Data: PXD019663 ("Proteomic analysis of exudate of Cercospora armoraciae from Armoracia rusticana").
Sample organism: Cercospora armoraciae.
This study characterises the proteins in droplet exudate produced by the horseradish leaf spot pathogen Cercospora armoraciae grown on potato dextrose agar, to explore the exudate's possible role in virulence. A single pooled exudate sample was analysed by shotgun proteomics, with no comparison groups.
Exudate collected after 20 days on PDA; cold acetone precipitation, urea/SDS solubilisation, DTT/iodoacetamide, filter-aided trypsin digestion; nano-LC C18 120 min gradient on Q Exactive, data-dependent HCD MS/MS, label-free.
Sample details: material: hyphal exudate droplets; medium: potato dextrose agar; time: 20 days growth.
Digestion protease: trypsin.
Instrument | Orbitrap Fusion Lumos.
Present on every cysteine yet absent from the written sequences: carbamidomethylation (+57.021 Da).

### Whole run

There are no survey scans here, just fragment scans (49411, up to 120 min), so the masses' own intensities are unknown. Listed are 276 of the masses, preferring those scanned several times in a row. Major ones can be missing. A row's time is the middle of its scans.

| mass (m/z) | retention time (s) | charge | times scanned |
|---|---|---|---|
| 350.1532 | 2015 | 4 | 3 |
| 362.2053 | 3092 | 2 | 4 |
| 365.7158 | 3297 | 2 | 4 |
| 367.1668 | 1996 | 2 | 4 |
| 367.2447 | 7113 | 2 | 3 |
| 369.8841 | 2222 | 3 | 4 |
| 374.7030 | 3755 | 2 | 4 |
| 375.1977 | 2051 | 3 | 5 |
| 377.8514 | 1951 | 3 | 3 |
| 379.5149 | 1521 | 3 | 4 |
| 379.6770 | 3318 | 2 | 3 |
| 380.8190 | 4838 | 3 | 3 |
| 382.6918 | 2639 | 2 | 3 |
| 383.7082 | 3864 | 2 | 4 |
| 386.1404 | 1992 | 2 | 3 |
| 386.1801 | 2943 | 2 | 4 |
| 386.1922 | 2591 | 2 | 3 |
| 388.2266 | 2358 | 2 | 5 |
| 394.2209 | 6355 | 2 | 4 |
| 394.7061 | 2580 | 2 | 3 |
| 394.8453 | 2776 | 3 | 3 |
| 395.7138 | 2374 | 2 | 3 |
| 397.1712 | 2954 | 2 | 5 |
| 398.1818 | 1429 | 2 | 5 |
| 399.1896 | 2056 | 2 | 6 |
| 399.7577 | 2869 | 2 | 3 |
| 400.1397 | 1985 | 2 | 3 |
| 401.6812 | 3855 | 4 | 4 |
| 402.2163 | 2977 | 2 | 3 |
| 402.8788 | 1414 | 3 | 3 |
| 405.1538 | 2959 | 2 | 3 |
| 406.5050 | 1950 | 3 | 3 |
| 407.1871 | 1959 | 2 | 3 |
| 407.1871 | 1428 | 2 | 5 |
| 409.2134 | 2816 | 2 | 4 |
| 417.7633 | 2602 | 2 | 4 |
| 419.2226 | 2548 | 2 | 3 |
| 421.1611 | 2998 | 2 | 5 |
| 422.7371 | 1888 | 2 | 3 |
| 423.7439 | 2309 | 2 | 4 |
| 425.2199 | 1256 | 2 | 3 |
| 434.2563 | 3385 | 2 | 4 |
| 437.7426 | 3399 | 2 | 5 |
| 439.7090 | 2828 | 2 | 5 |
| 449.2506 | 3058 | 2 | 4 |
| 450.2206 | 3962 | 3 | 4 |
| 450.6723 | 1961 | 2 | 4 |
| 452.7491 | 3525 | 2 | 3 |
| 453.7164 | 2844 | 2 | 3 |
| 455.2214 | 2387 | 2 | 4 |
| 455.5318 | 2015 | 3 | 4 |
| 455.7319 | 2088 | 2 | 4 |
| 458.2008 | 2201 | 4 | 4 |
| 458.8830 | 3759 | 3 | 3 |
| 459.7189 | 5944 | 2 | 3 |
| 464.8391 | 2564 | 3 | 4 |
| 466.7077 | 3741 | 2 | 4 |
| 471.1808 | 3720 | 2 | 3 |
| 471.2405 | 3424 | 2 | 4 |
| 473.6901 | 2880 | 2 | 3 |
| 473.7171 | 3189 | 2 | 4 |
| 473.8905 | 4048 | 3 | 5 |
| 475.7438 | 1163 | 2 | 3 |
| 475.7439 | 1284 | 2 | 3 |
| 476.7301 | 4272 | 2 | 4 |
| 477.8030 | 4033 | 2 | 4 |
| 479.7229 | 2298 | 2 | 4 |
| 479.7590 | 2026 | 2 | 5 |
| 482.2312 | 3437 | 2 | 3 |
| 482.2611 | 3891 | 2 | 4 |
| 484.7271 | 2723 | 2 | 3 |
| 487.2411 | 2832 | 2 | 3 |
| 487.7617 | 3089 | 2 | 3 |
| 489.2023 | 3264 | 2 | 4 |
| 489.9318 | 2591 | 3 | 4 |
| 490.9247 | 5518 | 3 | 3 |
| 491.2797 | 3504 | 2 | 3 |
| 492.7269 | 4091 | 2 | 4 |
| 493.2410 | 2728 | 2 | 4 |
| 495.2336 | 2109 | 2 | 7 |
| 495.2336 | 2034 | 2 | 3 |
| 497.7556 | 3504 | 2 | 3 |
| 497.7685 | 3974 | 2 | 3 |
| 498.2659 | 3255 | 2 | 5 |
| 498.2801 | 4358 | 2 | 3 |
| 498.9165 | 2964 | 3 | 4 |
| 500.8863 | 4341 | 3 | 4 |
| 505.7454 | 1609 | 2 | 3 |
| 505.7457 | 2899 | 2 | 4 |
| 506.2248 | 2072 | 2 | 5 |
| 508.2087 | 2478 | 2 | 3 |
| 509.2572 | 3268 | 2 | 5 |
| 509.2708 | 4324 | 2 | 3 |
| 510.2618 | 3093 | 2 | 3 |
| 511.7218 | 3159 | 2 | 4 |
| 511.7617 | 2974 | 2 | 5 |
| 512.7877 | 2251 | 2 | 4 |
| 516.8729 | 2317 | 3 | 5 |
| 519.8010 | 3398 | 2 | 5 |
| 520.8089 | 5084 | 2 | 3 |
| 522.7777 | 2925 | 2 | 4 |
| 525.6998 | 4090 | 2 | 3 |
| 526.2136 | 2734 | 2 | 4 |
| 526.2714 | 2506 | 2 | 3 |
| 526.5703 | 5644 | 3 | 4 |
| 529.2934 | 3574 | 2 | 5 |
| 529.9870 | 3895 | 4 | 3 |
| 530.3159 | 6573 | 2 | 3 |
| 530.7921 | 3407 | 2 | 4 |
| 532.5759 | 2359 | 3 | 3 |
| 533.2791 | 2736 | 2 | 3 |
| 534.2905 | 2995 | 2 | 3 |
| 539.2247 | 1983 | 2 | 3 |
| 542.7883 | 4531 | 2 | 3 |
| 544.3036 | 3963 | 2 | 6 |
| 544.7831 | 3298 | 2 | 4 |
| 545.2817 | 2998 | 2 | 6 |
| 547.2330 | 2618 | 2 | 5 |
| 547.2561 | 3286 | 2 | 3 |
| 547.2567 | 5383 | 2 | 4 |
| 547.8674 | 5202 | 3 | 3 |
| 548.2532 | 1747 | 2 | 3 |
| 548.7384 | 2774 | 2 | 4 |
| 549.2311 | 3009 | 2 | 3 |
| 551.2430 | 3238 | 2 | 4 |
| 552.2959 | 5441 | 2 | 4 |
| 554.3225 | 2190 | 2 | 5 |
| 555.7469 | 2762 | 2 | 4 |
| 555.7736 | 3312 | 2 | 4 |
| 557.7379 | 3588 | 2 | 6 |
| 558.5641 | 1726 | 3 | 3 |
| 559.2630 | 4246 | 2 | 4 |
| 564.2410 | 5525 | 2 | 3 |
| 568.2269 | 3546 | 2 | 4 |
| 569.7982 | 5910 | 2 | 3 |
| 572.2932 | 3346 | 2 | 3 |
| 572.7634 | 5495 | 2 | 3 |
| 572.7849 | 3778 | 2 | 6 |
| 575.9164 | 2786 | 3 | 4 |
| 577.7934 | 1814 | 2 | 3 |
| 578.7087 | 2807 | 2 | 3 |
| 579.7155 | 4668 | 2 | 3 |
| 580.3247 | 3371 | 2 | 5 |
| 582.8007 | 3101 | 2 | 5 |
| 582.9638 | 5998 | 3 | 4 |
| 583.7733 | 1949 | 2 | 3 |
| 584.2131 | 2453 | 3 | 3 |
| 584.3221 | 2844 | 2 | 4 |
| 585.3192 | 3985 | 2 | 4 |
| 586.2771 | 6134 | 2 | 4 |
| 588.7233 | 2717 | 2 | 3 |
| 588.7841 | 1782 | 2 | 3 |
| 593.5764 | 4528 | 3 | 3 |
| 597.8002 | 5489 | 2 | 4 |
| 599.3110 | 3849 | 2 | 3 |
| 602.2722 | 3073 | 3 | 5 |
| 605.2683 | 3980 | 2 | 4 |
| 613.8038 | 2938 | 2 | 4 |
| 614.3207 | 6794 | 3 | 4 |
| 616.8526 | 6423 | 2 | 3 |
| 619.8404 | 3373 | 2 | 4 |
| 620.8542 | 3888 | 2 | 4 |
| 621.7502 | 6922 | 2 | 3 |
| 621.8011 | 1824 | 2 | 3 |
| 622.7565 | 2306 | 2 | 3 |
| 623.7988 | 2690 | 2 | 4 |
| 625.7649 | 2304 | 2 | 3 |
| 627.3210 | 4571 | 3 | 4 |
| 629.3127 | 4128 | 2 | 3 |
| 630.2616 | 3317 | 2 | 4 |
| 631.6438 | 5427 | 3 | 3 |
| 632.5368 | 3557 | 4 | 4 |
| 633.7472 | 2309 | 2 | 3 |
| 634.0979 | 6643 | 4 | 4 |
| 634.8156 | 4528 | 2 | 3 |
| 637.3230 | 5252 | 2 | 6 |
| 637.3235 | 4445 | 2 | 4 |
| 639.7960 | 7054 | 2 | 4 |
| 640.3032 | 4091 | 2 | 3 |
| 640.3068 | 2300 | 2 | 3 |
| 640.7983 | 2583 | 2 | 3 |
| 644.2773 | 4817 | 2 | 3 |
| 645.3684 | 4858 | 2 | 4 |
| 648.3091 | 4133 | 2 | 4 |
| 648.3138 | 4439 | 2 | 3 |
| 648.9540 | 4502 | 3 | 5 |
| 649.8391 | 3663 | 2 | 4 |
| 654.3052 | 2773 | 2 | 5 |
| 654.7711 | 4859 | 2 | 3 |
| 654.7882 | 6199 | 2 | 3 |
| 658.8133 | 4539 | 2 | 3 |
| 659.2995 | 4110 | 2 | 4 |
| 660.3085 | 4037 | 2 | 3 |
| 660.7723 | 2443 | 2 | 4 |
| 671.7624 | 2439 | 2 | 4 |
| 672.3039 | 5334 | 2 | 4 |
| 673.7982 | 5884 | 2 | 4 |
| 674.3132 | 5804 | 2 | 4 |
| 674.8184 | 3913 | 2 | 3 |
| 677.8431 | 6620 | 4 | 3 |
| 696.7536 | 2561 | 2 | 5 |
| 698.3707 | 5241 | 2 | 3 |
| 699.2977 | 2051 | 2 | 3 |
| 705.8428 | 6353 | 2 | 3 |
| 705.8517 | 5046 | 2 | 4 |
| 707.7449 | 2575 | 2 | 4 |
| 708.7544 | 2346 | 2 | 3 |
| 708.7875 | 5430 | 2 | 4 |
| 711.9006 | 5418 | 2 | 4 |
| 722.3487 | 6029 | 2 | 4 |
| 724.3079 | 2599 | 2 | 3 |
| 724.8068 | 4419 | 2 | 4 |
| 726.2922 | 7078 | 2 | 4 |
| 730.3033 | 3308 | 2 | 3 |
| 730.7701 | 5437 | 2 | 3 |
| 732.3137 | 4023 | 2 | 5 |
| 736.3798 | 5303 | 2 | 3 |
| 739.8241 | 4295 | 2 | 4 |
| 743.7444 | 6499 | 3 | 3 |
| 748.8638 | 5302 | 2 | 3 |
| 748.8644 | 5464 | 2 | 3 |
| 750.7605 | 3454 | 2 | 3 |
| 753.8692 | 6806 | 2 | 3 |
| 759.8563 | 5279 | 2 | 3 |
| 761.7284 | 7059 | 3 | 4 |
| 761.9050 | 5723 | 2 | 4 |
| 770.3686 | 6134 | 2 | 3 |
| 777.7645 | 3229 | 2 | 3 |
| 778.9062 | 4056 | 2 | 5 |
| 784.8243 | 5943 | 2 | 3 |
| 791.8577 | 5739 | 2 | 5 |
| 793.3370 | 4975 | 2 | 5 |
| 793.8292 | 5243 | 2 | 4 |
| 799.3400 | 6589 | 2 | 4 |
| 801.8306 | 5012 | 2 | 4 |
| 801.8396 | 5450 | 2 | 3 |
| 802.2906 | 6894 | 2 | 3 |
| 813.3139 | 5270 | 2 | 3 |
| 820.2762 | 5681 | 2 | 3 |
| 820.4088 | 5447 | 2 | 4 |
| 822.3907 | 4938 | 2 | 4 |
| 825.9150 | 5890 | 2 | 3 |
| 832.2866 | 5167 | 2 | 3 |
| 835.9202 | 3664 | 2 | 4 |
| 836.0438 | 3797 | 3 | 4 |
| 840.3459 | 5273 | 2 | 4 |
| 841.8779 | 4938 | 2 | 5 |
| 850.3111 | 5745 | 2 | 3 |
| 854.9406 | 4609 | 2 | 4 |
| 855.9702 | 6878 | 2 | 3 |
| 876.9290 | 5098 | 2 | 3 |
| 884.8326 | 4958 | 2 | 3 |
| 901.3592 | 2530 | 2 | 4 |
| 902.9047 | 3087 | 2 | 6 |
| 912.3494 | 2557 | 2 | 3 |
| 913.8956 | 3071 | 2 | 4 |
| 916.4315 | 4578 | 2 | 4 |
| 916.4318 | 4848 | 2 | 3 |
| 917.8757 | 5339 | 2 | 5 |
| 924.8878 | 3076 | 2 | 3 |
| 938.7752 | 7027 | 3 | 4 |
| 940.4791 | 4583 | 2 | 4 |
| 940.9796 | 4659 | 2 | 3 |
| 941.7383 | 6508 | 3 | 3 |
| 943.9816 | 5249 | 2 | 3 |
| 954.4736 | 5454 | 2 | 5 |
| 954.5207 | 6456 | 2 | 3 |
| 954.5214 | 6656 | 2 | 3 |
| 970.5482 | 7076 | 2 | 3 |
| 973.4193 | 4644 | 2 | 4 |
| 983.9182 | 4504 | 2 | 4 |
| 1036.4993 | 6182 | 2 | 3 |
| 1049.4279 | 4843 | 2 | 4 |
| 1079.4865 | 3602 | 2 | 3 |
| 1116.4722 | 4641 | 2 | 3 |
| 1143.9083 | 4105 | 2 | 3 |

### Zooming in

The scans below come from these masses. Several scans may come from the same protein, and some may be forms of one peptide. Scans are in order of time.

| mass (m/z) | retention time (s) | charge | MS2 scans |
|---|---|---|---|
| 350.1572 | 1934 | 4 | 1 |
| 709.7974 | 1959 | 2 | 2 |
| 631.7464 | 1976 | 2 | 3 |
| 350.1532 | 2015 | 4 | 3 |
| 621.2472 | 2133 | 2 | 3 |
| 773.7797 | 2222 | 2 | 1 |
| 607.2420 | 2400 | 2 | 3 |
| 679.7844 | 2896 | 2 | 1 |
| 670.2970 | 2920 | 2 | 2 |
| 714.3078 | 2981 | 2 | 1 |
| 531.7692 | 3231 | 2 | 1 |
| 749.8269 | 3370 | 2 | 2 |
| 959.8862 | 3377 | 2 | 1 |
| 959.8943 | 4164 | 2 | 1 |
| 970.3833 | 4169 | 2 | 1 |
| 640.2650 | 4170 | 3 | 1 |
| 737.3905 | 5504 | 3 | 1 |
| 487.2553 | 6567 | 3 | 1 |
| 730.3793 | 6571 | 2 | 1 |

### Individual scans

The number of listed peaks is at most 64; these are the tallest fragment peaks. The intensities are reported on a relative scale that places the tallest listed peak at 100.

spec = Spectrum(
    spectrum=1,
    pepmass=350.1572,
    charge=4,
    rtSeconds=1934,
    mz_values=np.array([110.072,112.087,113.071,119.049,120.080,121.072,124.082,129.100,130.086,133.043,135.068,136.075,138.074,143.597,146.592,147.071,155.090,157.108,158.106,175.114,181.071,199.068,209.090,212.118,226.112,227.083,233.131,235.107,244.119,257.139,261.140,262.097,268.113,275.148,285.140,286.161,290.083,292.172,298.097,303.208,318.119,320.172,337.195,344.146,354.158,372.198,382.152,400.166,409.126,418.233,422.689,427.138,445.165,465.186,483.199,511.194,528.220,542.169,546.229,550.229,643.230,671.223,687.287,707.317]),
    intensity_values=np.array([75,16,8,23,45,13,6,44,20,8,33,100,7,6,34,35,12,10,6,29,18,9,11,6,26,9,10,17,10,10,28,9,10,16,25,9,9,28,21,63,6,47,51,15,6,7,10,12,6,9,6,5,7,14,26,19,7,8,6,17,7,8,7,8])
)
Ions assigned:
- y4, 550.23
- y5 +H, 687.29
- y5++, 344.15
- b2 +RY, 320.17
- y1-NH3, 130.09
- b4-NH3, 546.23
- a2, 292.17
- int. HCE-H2O, 409.13
- int. HCE, 427.14
- int. FHC, 445.17
- int. QDFH, 528.22
- H immonium, 110.07
- R-NH3 immonium, 112.09
- F immonium, 120.08
- C(cam) immonium, 133.04
- Y immonium, 136.08
Putative IDs: {"RYQDFHCENK isolated at M+1": "40%", "something else": "60%"}

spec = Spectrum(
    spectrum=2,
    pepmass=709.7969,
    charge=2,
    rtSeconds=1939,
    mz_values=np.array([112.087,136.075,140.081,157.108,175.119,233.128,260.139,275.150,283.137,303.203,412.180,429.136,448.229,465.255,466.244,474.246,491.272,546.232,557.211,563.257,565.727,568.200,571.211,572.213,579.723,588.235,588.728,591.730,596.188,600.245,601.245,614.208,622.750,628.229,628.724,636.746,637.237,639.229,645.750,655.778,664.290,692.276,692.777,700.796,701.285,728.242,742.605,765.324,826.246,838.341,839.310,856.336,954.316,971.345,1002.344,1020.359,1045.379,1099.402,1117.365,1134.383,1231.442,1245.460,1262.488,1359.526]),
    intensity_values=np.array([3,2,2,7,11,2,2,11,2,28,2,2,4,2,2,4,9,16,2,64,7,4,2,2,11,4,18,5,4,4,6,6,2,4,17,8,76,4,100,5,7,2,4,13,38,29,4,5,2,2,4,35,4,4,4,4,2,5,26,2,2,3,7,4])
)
Ions assigned:
- y3 +E[Cation:Na]NK, 412.18
- y4 +C, 572.21
- y6 +FH, 856.34
- y9 +YQD, 1262.49
- b3 +RYQ, 448.23
- b4 +D, 563.26
- b8++, 579.72
- b9++ +N, 636.75
- y6-NH3, 839.31
- y9-NH3, 1245.46
- b4-NH3, 546.23
- b8-NH3++, 571.21
- b9-NH3++, 628.23
- precursor-H2O++, 700.80
- precursor-NH3++, 701.29
- int. FHCE[Cation:Na], 596.19
- R-NH3 immonium, 112.09
- Y immonium, 136.08
Putative IDs: {"RYQDFHCENK with a sodium ion in place of a proton (+21.982 Da) (unlocalised)": "90%"}

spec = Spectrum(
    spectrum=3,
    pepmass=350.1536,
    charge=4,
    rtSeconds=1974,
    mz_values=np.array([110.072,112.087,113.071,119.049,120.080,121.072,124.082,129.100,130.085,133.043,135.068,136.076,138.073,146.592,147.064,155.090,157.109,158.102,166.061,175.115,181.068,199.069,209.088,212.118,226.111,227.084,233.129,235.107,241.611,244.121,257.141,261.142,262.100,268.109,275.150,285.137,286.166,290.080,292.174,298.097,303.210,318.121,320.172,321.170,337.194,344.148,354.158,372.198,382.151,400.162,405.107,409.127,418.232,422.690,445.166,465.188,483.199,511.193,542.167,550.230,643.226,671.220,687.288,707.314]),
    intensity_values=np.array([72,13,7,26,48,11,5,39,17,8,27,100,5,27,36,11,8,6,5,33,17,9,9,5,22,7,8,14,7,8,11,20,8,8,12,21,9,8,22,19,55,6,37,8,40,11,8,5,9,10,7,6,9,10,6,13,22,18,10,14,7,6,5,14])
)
Ions assigned: -
Putative IDs: unidentified

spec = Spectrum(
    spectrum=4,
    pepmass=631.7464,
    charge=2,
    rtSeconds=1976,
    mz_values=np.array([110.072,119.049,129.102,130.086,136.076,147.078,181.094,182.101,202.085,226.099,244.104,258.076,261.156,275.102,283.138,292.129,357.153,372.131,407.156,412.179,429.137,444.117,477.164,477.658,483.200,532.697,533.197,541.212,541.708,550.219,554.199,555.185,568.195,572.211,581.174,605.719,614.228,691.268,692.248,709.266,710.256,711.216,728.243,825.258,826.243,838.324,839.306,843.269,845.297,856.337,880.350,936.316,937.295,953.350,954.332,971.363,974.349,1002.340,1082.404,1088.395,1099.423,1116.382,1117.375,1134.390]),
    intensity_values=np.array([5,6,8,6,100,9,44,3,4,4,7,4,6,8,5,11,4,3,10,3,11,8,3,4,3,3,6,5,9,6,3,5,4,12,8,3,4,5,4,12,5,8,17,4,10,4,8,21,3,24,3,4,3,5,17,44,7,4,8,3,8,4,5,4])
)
Relative to scan 2, this peptide measures about 156.10 Da lighter. Shared peaks include that scan's y3, y4 and y6. Shifted by that mass: scan 2's b3 to 292.13 (b2 here), b4 to 407.16 (b3 here).
Ions assigned:
- y2 +NK, 261.16
- y3 +E[Cation:Na], 412.18
- y4 +C, 572.21
- y5 +H, 709.27
- y6 +F, 856.34
- y7 +D, 971.36
- y8 +Q, 1099.42
- y8++, 550.22
- b2 +YQ, 292.13
- b3 +D, 407.16
- b7, 1002.34
- b8 +N, 1116.38
- y1-H2O, 129.10
- y1-NH3, 130.09
- y4-H2O, 554.20
- y4-NH3, 555.19
- y5-NH3, 692.25
- y6-H2O, 838.32
- y6-NH3, 839.31
- y7-H2O, 953.35
- y7-NH3, 954.33
- y8-NH3, 1082.40
- y8-H2O++, 541.21
- b2-NH3, 275.10
- a7, 974.35
- H immonium, 110.07
- Y immonium, 136.08
- b8 13C, 1117.38
Putative IDs: {"YQDFHCENK and a sodium ion in place of a proton (+21.982 Da), position not fixed by the fragments": "90%"}

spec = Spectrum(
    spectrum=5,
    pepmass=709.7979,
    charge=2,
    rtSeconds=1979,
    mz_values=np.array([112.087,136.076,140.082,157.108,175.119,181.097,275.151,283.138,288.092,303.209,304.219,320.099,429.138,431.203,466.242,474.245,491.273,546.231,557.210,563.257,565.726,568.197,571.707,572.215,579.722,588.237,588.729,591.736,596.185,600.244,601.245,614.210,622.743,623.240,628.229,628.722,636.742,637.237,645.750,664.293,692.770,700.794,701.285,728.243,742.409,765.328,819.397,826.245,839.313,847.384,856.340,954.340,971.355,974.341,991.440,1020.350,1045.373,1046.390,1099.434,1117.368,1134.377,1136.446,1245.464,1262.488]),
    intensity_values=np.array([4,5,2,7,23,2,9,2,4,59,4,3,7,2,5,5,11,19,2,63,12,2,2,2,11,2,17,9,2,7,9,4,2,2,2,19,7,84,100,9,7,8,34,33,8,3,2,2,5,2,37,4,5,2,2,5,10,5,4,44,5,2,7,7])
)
Same precursor as scan 2. Recurring here: scan 2's b4, b8++, b9++, y4, y6 and y9.
Ions assigned:
- y4, 572.22
- y6 +FH, 856.34
- y7 +D, 971.36
- y8 +Q, 1099.43
- y9 +Y, 1262.49
- b4, 563.26
- b6 +FH, 847.38
- b8++ +CE[Cation:Na], 579.72
- b9++ +N, 636.74
- y6-NH3, 839.31
- y7-NH3, 954.34
- y9-NH3, 1245.46
- y9-H2O++, 622.74
- y9-NH3++, 623.24
- b3-NH3, 431.20
- b4-NH3, 546.23
- b9-NH3++, 628.23
- precursor-H2O++, 700.79
- precursor-NH3++, 701.29
- int. FHCE[Cation:Na], 596.19
- R-NH3 immonium, 112.09
- Y immonium, 136.08
Putative IDs: {"RYQDFHCENK with a sodium ion in place of a proton (+21.982 Da); the site is not settled": "90%"}

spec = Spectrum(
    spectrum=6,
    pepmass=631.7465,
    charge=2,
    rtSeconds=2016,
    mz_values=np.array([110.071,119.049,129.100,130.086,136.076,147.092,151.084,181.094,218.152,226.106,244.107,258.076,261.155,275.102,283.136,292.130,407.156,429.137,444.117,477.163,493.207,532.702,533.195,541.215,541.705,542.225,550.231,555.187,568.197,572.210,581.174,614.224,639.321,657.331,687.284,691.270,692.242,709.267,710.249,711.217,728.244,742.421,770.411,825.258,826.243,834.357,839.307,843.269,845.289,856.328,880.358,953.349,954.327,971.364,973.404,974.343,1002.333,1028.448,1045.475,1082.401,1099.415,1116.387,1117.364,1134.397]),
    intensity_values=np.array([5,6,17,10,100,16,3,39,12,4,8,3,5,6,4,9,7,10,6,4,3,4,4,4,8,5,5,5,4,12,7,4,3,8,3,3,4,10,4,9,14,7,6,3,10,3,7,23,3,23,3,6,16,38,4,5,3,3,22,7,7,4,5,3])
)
The same precursor as scan 4. Recurring here: that scan's b7, b8, y2, y4, y5, y6, y7 and y8.
Ions assigned:
- y2 +NK, 261.16
- y4 +CE[Cation:Na], 572.21
- y5 +H, 709.27
- y6 +F, 856.33
- y7 +D, 971.36
- y8 +Q, 1099.42
- b2 +YQ, 292.13
- b3 +D, 407.16
- b5 +FH, 691.27
- b7 +CE[Cation:Na], 1002.33
- b8 +N, 1116.39
- y1-H2O, 129.10
- y1-NH3, 130.09
- y4-NH3, 555.19
- y5-NH3, 692.24
- y6-NH3, 839.31
- y7-H2O, 953.35
- y7-NH3, 954.33
- y8-NH3, 1082.40
- y8-H2O++, 541.22
- y8-NH3++, 541.71
- b2-NH3, 275.10
- a7, 974.34
- H immonium, 110.07
- Y immonium, 136.08
Putative IDs: {"YQDFHCENK with a sodium ion in place of a proton (+21.982 Da); the site is not settled": "90%"}

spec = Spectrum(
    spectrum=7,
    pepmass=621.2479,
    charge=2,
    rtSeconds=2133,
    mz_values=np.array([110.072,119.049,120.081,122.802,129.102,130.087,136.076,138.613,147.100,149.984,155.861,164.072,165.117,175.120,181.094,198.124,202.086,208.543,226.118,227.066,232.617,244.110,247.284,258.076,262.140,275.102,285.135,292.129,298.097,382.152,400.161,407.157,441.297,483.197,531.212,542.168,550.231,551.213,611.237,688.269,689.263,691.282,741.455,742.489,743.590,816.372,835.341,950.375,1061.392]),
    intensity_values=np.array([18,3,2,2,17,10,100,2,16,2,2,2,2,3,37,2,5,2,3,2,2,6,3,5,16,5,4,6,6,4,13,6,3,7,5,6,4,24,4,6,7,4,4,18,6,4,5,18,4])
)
Relative to scan 4, this peptide measures about 21.00 Da lighter. The peaks in common include scan 4's b2 and b3. Shifted by that mass: scan 4's y4 to 551.21, y5 to 688.27, y6 to 835.34, y7 to 950.38.
Ions assigned:
- y2 +N[Deamidated]K, 262.14
- y4 +CE, 551.21
- y5 +H, 688.27
- y6 +F, 835.34
- y7 +D, 950.38
- b2 +YQ, 292.13
- b3 +D, 407.16
- b5 +FH, 691.28
- y1-H2O, 129.10
- y1-NH3, 130.09
- y8-NH3, 1061.39
- b2-NH3, 275.10
- int. FH, 285.14
- int. HC, 298.10
- int. DFH, 400.16
- int. HCEN[Deamidated], 542.17
- H immonium, 110.07
- F immonium, 120.08
- Y immonium, 136.08
Putative IDs: {"YQDFHCEN[Deamidated]K": "99%"}

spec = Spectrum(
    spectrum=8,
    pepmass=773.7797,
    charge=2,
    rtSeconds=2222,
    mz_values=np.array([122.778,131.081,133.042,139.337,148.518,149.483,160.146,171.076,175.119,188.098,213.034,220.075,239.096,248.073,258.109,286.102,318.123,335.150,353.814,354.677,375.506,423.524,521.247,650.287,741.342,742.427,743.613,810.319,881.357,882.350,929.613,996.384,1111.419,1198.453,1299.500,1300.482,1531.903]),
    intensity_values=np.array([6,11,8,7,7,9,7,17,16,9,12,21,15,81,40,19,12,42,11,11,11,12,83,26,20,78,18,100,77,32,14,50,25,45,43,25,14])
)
Ions assigned:
- y1 +R, 175.12
- y2 +C, 335.15
- y4 +SV, 521.25
- y5 +E, 650.29
- y6 +C, 810.32
- y7 +A, 881.36
- y8 +D, 996.38
- y9 +D, 1111.42
- y10 +S, 1198.45
- y11 +T, 1299.50
- b2 +SC, 248.07
- y2-NH3, 318.12
- a2, 220.08
- C(cam) immonium, 133.04
Putative IDs: {"SCTSDDACESVCR": "99%"}

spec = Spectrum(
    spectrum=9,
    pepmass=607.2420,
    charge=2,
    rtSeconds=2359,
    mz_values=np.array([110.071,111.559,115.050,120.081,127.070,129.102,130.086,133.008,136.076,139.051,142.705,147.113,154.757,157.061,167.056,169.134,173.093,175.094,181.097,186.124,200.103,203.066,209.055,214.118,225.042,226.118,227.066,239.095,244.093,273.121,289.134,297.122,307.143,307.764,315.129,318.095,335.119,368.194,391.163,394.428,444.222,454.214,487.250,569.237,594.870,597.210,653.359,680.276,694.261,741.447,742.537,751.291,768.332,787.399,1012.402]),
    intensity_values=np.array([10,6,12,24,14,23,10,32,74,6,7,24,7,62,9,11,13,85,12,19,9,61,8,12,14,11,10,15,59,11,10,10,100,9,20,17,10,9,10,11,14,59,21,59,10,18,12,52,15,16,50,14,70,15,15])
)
Ions assigned:
- y1 +K, 147.11
- y2 +C, 307.14
- y3 +F, 454.21
- y4 +D, 569.24
- y6 +AQ, 768.33
- b2 +SD, 203.07
- b3 +D, 318.10
- y1-H2O, 129.10
- y1-NH3, 130.09
- y2-H2O, 289.13
- y5-NH3, 680.28
- int. DQA, 315.13
- int. QDF, 391.16
- F immonium, 120.08
Putative IDs: {"SDDQAQDFCK": "99%"}

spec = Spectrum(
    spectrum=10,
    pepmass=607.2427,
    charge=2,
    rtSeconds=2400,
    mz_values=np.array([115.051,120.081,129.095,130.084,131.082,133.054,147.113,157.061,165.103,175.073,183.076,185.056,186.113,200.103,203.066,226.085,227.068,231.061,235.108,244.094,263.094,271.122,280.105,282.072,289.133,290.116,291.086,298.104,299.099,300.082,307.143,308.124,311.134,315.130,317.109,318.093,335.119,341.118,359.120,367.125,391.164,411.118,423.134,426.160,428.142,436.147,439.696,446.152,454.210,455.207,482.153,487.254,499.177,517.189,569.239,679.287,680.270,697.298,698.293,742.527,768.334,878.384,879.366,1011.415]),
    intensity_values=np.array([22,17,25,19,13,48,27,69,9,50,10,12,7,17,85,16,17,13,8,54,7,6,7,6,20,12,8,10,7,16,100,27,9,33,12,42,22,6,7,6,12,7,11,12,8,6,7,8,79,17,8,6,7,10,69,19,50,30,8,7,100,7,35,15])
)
Same precursor as scan 9. The peaks in common include scan 9's b2, b3, y1, y2, y3, y4 and y6.
Ions assigned:
- y1 +K, 147.11
- y2 +C, 307.14
- y3 +F, 454.21
- y4 +D, 569.24
- y5 +Q, 697.30
- y6 +A, 768.33
- y8 +DQ, 1011.42
- b2 +SD, 203.07
- b3 +D, 318.09
- b4 +Q, 446.15
- b5 +A, 517.19
- y2-H2O, 289.13
- y2-NH3, 290.12
- y5-H2O, 679.29
- y5-NH3, 680.27
- y7-H2O, 878.38
- y7-NH3, 879.37
- y7-H2O++, 439.70
- b2-H2O, 185.06
- b3-H2O, 300.08
- b4-H2O, 428.14
- b5-H2O, 499.18
- a2, 175.07
- int. QA, 200.10
- int. DD, 231.06
- int. DQ, 244.09
- int. DQA, 315.13
- int. DDQ, 359.12
- int. QDF, 391.16
- int. DFC, 423.13
- F immonium, 120.08
Putative IDs: {"SDDQAQDFCK": "99%"}

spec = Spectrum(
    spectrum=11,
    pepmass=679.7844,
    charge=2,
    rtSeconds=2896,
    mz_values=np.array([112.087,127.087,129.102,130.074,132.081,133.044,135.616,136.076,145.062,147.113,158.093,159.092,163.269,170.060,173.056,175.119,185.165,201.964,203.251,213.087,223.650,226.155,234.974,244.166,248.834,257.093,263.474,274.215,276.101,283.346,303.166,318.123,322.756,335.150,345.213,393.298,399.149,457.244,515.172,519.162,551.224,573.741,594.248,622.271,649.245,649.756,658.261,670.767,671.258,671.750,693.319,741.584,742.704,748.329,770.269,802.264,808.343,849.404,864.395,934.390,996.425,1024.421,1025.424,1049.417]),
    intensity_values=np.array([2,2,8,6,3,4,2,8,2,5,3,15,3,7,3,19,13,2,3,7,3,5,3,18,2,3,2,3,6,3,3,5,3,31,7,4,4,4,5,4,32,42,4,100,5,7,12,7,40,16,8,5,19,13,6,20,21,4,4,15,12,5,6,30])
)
Ions assigned: -
Putative IDs: no peptide assigned

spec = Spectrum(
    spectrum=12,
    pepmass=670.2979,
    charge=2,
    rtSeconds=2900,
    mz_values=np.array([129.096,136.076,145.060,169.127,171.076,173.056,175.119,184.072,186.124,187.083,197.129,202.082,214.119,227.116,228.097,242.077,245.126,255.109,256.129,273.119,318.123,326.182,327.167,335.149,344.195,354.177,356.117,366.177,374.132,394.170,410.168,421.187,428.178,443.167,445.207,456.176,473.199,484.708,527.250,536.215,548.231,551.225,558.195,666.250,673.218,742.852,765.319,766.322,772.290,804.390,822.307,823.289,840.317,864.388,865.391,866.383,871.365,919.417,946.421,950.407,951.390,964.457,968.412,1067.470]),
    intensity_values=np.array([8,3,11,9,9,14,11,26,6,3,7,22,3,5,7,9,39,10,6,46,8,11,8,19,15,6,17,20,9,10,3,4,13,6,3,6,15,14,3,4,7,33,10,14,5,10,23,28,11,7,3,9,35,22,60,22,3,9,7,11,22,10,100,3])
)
Ions assigned:
- y1 +R, 175.12
- y2 +C, 335.15
- y4 +SE, 551.23
- y5 +D, 666.25
- y6 +V, 765.32
- y7 +V, 864.39
- b2 +DG, 173.06
- b4 +SN, 374.13
- b5 +V, 473.20
- y2-NH3, 318.12
- y8-NH3, 946.42
- b3-H2O, 242.08
- b4-H2O, 356.12
- b5-NH3, 456.18
- a2, 145.06
- a5, 445.21
- y6 13C, 766.32
- y7 13C, 865.39
Putative IDs: {"DGSNVVVDSECR isolated at M+3": "99%"}

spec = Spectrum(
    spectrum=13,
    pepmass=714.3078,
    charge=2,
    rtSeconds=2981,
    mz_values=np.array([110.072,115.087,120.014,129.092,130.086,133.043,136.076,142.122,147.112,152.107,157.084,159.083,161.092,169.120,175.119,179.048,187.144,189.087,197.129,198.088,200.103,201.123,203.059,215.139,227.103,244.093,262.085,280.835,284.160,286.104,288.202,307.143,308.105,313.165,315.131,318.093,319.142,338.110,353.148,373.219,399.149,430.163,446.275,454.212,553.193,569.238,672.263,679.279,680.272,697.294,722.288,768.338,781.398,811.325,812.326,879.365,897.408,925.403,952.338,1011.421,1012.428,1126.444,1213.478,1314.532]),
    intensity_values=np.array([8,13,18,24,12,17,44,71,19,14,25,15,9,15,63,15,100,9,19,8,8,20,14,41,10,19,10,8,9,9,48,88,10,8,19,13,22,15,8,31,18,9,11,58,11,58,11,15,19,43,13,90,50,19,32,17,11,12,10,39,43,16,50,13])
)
Compared with scan 10, this peptide measures about 214.13 Da heavier. The peaks in common include scan 10's y1, y2, y3, y4, y5, y6 and y8.
Ions assigned:
- y1 +K, 147.11
- y2 +C, 307.14
- y3 +F, 454.21
- y4 +D, 569.24
- y5 +Q, 697.29
- y6 +A, 768.34
- y8 +DQ, 1011.42
- y9 +D, 1126.44
- y10 +S, 1213.48
- y11 +T, 1314.53
- b2 +IT, 215.14
- y1-NH3, 130.09
- y5-H2O, 679.28
- y5-NH3, 680.27
- y7-NH3, 879.37
- b2-H2O, 197.13
- b3-H2O, 284.16
- a2, 187.14
- int. TS-CO, 161.09
- int. TS, 189.09
- int. QA, 200.10
- int. DQ, 244.09
- int. FC, 308.11
- int. DQA, 315.13
- int. SDD, 318.09
- C(cam) immonium, 133.04
- y8 13C, 1012.43
Putative IDs: {"ITSDDQAQDFCK": "99%"}

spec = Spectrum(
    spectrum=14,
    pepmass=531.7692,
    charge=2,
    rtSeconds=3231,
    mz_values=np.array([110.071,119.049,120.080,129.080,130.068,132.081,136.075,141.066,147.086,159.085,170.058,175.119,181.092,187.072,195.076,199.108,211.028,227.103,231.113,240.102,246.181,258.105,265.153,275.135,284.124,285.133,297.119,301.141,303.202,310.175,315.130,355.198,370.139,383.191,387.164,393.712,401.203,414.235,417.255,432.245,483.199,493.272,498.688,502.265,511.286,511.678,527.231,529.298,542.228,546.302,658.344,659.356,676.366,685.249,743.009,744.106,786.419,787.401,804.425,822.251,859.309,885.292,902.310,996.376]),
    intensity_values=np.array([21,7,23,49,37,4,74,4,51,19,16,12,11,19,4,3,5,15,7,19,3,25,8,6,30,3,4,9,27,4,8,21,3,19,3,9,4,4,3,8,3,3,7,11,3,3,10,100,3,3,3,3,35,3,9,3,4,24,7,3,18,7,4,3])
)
Ions assigned:
- y2 +VK, 246.18
- y3 +G, 303.20
- y4 +E, 432.25
- y5 +P, 529.30
- y5++, 265.15
- y6 +F, 676.37
- y7 +Q, 804.43
- y4-H2O, 414.24
- y5-H2O, 511.29
- y7-H2O, 786.42
- y7-NH3, 787.40
- y7-H2O++, 393.71
- int. PEG, 284.12
- int. GEQ-H2O, 297.12
- int. GEQ, 315.13
- int. PEGV, 383.19
- F immonium, 120.08
Putative IDs: {"AGEQFPEGVK isolated at M+1": "99%"}

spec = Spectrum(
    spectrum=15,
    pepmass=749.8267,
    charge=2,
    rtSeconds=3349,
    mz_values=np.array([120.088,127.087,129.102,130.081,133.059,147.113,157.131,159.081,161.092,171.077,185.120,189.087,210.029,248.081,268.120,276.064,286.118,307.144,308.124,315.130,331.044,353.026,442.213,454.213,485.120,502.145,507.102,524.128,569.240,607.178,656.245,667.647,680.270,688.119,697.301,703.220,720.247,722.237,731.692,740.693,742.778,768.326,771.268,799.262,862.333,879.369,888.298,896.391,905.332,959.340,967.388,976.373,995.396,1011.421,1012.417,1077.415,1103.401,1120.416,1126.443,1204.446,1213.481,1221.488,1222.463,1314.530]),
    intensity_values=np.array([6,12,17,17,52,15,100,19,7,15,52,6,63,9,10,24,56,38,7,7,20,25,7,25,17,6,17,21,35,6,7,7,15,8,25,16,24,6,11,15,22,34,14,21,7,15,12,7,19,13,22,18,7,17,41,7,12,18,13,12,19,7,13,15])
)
Relative to scan 13, this peptide measures about 71.04 Da heavier. Recurring here: scan 13's y3, y4, y5, y6, y8, y9, y10 and y11.
Ions assigned:
- y1 +K, 147.11
- y2 +C, 307.14
- y3 +F, 454.21
- y4 +D, 569.24
- y5 +Q, 697.30
- y6 +A, 768.33
- y7 +Q, 896.39
- y8 +D, 1011.42
- y9 +D, 1126.44
- y10 +S, 1213.48
- y11 +T, 1314.53
- y1-H2O, 129.10
- y5-NH3, 680.27
- y7-NH3, 879.37
- a2, 157.13
- int. DQA, 315.13
Putative IDs: {"AITSDDQAQDFCK": "99%"}

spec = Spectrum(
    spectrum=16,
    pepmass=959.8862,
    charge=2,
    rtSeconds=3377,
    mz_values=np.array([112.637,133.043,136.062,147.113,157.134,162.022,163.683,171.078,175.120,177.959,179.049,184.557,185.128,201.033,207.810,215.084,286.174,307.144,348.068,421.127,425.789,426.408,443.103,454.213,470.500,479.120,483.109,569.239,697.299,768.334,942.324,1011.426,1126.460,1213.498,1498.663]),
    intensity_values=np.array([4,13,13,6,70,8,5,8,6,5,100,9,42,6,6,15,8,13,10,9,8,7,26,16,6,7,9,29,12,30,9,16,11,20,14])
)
Ions assigned:
- y1 +K, 147.11
- y2 +C, 307.14
- y3 +F, 454.21
- y4 +D, 569.24
- y5 +Q, 697.30
- y6 +A, 768.33
- y8 +DQ, 1011.43
- y9 +D, 1126.46
- y10 +S, 1213.50
- y13 +AIT, 1498.66
- a1, 133.04
- int. AIT, 286.17
Putative IDs: {"CVCAITSDDQAQDFCK isolated at M+1": "90%"}

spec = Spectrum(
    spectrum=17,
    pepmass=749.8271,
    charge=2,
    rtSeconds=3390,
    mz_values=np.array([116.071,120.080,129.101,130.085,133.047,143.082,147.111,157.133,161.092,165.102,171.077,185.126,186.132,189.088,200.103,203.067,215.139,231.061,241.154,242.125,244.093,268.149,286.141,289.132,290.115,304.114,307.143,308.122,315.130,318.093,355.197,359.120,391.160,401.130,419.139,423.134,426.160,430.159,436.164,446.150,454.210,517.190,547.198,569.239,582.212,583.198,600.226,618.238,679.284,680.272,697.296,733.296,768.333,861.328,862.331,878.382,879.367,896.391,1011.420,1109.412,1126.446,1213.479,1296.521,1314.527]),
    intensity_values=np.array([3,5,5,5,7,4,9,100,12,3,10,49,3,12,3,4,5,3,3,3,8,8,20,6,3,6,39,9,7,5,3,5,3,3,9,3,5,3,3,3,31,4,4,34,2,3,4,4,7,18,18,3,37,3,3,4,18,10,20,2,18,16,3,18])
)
Same precursor as scan 15. The peaks in common include scan 15's y4, y5, y6, y7, y8, y9, y10 and y11.
Ions assigned:
- y1 +K, 147.11
- y2 +C, 307.14
- y3 +F, 454.21
- y4 +D, 569.24
- y5 +Q, 697.30
- y6 +A, 768.33
- y7 +Q, 896.39
- y8 +D, 1011.42
- y9 +D, 1126.45
- y10 +S, 1213.48
- y11 +T, 1314.53
- b2 +AI, 185.13
- y1-H2O, 129.10
- y1-NH3, 130.09
- y2-H2O, 289.13
- y2-NH3, 290.12
- y5-H2O, 679.28
- y5-NH3, 680.27
- y7-H2O, 878.38
- y7-NH3, 879.37
- y9-NH3, 1109.41
- y11-H2O, 1296.52
- b4-H2O, 355.20
- a2, 157.13
- int. TS-CO, 161.09
- int. TS-H2O, 171.08
- int. TS, 189.09
- int. QA, 200.10
- int. SD, 203.07
- int. IT, 215.14
- int. DD, 231.06
- int. DQ, 244.09
- int. TSD, 304.11
- int. DQA, 315.13
- int. SDD, 318.09
- int. DDQ, 359.12
- int. QDF, 391.16
- int. TSDD, 419.14
- int. DFC, 423.13
- int. DDQA, 430.16
- int. SDDQ, 446.15
- F immonium, 120.08
Putative IDs: {"AITSDDQAQDFCK": "99%"}

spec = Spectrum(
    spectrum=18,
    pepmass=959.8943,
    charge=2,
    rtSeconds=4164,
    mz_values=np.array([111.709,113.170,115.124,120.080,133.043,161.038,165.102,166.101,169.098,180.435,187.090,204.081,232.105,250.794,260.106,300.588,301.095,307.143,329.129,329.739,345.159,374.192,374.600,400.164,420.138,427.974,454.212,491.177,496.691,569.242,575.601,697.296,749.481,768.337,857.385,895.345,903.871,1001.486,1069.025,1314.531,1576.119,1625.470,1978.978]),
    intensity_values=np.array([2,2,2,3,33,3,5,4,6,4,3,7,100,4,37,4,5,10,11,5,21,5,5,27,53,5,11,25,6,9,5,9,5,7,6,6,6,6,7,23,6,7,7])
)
Ions assigned:
- y2 +CK, 307.14
- y3 +F, 454.21
- y4 +D, 569.24
- y5 +Q, 697.30
- y6 +A, 768.34
- y11, 1314.53
- b2 +CV, 260.11
- b3 +C, 420.14
- b4 +A, 491.18
- a1, 133.04
- int. CAI, 345.16
- F immonium, 120.08
Putative IDs: {"CVCAITSDDQAQDFCK isolated at M+1": "99%"}

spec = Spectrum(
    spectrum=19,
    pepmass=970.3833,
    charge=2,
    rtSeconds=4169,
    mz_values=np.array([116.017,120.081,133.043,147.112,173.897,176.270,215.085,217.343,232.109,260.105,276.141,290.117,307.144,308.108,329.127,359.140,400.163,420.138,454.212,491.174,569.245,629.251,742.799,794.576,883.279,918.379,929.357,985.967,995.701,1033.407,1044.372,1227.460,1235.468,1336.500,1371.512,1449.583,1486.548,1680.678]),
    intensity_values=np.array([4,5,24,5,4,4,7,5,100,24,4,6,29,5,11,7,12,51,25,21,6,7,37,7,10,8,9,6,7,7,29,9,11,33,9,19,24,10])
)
Relative to scan 17, the neutral mass is about 441.11 Da heavier. Recurring here: that scan's y1, y2, y3 and y4.
Ions assigned:
- y1 +K, 147.11
- y2 +C, 307.14
- y3 +F, 454.21
- y4 +D, 569.25
- y8, 1033.41
- y10 +SD, 1235.47
- y11 +T, 1336.50
- y12 +I, 1449.58
- y14 +CA, 1680.68
- b2 +CV, 260.11
- b3 +C, 420.14
- b4 +A, 491.17
- b9, 1044.37
- b12 +QAQ, 1371.51
- b13 +D, 1486.55
- y2-NH3, 290.12
- a1, 133.04
- a2, 232.11
- int. FC, 308.11
- F immonium, 120.08
Putative IDs: {"CVCAITSDDQAQDFCK with a sodium ion in place of a proton (+21.982 Da) (unlocalised)": "90%"}

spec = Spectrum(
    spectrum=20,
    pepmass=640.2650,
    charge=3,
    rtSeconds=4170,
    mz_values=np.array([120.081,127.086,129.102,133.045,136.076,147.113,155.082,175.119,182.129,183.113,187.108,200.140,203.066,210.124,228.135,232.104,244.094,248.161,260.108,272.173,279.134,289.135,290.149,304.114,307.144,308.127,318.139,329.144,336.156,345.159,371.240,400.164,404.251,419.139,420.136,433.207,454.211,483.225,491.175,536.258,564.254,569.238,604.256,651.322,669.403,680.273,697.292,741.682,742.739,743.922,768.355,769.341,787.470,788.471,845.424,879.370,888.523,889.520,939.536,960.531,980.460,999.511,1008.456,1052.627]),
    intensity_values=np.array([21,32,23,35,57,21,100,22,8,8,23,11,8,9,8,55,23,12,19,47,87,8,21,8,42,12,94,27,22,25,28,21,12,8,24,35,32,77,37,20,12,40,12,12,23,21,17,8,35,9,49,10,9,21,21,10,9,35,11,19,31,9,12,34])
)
Ions assigned:
- y1 +K, 147.11
- y2 +C, 307.14
- y3 +F, 454.21
- y4 +D, 569.24
- y5 +Q, 697.29
- y15++, 879.37
- b2 +CV, 260.11
- b3 +C, 420.14
- b4 +A, 491.18
- b5 +I, 604.26
- y1-H2O, 129.10
- y5-NH3, 680.27
- a1, 133.05
- int. TSD, 304.11
- int. CAI, 345.16
- int. TSDD, 419.14
- F immonium, 120.08
Putative IDs: {"CVCAITSDDQAQDFCK isolated at M+1": "99%"}

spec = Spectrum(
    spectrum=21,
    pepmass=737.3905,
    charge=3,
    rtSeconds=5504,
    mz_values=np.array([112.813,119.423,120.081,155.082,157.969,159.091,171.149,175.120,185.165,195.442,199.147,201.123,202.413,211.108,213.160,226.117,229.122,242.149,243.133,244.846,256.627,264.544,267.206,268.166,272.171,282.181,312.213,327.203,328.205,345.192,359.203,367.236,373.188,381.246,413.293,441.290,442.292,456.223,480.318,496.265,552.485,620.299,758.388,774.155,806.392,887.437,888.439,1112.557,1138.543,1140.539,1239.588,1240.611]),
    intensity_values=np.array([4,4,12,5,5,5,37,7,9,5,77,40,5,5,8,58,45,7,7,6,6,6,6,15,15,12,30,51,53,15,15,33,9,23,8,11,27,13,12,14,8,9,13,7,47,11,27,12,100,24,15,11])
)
Ions assigned:
- y1 +R, 175.12
- y2 +P, 272.17
- y10, 1138.54
- y11 +T, 1239.59
- y11++, 620.30
- y15++, 806.39
- b2 +VV, 199.15
- b5-H2O, 480.32
- a2, 171.15
- int. PGA, 226.12
- int. PGAF, 373.19
- F immonium, 120.08
Putative IDs: {"VVLVSVPGAFTPTCSANHVPR isolated at M+2": "90%"}

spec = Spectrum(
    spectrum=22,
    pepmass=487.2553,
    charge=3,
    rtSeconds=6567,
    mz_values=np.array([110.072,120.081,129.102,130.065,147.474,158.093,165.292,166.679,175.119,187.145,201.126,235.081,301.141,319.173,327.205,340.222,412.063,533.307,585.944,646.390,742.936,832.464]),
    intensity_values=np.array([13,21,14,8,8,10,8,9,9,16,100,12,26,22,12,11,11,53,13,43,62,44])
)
Ions assigned:
- y1 +R, 175.12
- y3 +SG, 319.17
- y5 +TI, 533.31
- y6 +I, 646.39
- y7 +W, 832.46
- y1-NH3, 158.09
- a2, 201.13
- H immonium, 110.07
- F immonium, 120.08
Putative IDs: {"DLFNHWITISGR isolated at M+1": "90%"}

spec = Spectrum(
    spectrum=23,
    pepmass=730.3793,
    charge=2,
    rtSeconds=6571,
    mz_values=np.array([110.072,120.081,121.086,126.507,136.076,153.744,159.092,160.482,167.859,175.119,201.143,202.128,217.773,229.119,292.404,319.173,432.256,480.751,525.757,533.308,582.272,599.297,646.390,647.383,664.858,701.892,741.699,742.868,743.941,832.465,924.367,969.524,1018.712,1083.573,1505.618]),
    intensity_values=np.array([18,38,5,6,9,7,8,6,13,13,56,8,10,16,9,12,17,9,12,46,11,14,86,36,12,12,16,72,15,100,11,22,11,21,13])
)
Ions assigned:
- y1 +R, 175.12
- y3 +SG, 319.17
- y4 +I, 432.26
- y5 +T, 533.31
- y6 +I, 646.39
- y7 +W, 832.47
- y8 +H, 969.52
- y9 +N, 1083.57
- b2 +DL, 229.12
- H immonium, 110.07
- F immonium, 120.08
- W immonium, 159.09
- F immonium 13C, 121.09
Putative IDs: {"DLFNHWITISGR isolated at M+1": "99%"}

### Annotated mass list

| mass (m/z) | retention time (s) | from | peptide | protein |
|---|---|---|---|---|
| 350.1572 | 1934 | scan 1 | RYQDFHCENK isolated at M+1 (only a guess) | Uncharacterized protein (A0A9P3FBE7), if the peptide is right |
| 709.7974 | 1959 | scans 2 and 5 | RYQDFHCENK plus a sodium ion in place of a proton (+21.982 Da), site not determined | Uncharacterized protein (A0A9P3FBE7) |
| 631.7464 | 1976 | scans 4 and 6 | YQDFHCENK with a sodium ion in place of a proton (+21.982 Da) (unlocalised) | Uncharacterized protein (A0A9P3FBE7) |
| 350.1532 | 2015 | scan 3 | unknown | - |
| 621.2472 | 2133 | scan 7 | YQDFHCEN[Deamidated]K | Uncharacterized protein (A0A9P3FBE7) |
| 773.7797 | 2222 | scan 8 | SCTSDDACESVCR | Uncharacterized protein (A0A9P3FBE7) |
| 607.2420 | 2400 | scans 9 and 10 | SDDQAQDFCK | Uncharacterized protein (A0A9P3FBE7) |
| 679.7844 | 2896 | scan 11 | unknown | - |
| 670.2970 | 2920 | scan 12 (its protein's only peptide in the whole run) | DGSNVVVDSECR isolated at M+3 | GmrSD restriction endonucleases C-terminal domain-containing protein (A0A9P3CSQ9) (rests on one peptide) |
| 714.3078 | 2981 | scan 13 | ITSDDQAQDFCK | Uncharacterized protein (A0A9P3FBE7) |
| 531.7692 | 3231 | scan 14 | AGEQFPEGVK isolated at M+1 | Thioredoxin domain-containing protein (A0A9P3FBV9) |
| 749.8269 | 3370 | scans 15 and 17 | AITSDDQAQDFCK | Uncharacterized protein (A0A9P3FBE7) |
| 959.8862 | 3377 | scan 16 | CVCAITSDDQAQDFCK isolated at M+1 | Uncharacterized protein (A0A9P3FBE7) |
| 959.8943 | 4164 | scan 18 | CVCAITSDDQAQDFCK isolated at M+1 | Uncharacterized protein (A0A9P3FBE7) |
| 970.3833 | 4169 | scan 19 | CVCAITSDDQAQDFCK plus a sodium ion in place of a proton (+21.982 Da), site not determined | Uncharacterized protein (A0A9P3FBE7) |
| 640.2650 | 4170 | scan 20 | CVCAITSDDQAQDFCK isolated at M+1 | Uncharacterized protein (A0A9P3FBE7) |
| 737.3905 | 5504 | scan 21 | VVLVSVPGAFTPTCSANHVPR isolated at M+2 | Thioredoxin domain-containing protein (A0A9P3FBV9) |
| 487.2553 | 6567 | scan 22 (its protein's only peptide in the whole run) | DLFNHWITISGR isolated at M+1 | GmrSD restriction endonucleases C-terminal domain-containing protein (A0A9P3CSQ9) (rests on one peptide) |
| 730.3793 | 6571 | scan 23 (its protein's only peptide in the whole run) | DLFNHWITISGR isolated at M+1 | GmrSD restriction endonucleases C-terminal domain-containing protein (A0A9P3CSQ9) (rests on one peptide) |

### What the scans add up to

- Scans 2, 4, 5, 6, 7, 8, 9, 10, 13, 15, 16, 17, 18, 19 and 20: 7 peptides of Uncharacterized protein (CKM354_000434500, A0A9P3FBE7, Cercospora kikuchii). These scans cover residues 25-37, 63-72 and 74-89 of its 124 residues. Scan 1 may belong here too.
- Scans 12, 22 and 23: 2 peptides of GmrSD restriction endonucleases C-terminal domain-containing protein (CKM354_001120400, A0A9P3CSQ9, Cercospora kikuchii). These scans cover residues 58-69 and 80-91 of its 208 residues.
- Scans 14 and 21: 2 peptides of Thioredoxin domain-containing protein (CKM354_000498300, A0A9P3FBV9, Cercospora kikuchii). These scans cover residues 6-15 and 46-66 of its 170 residues.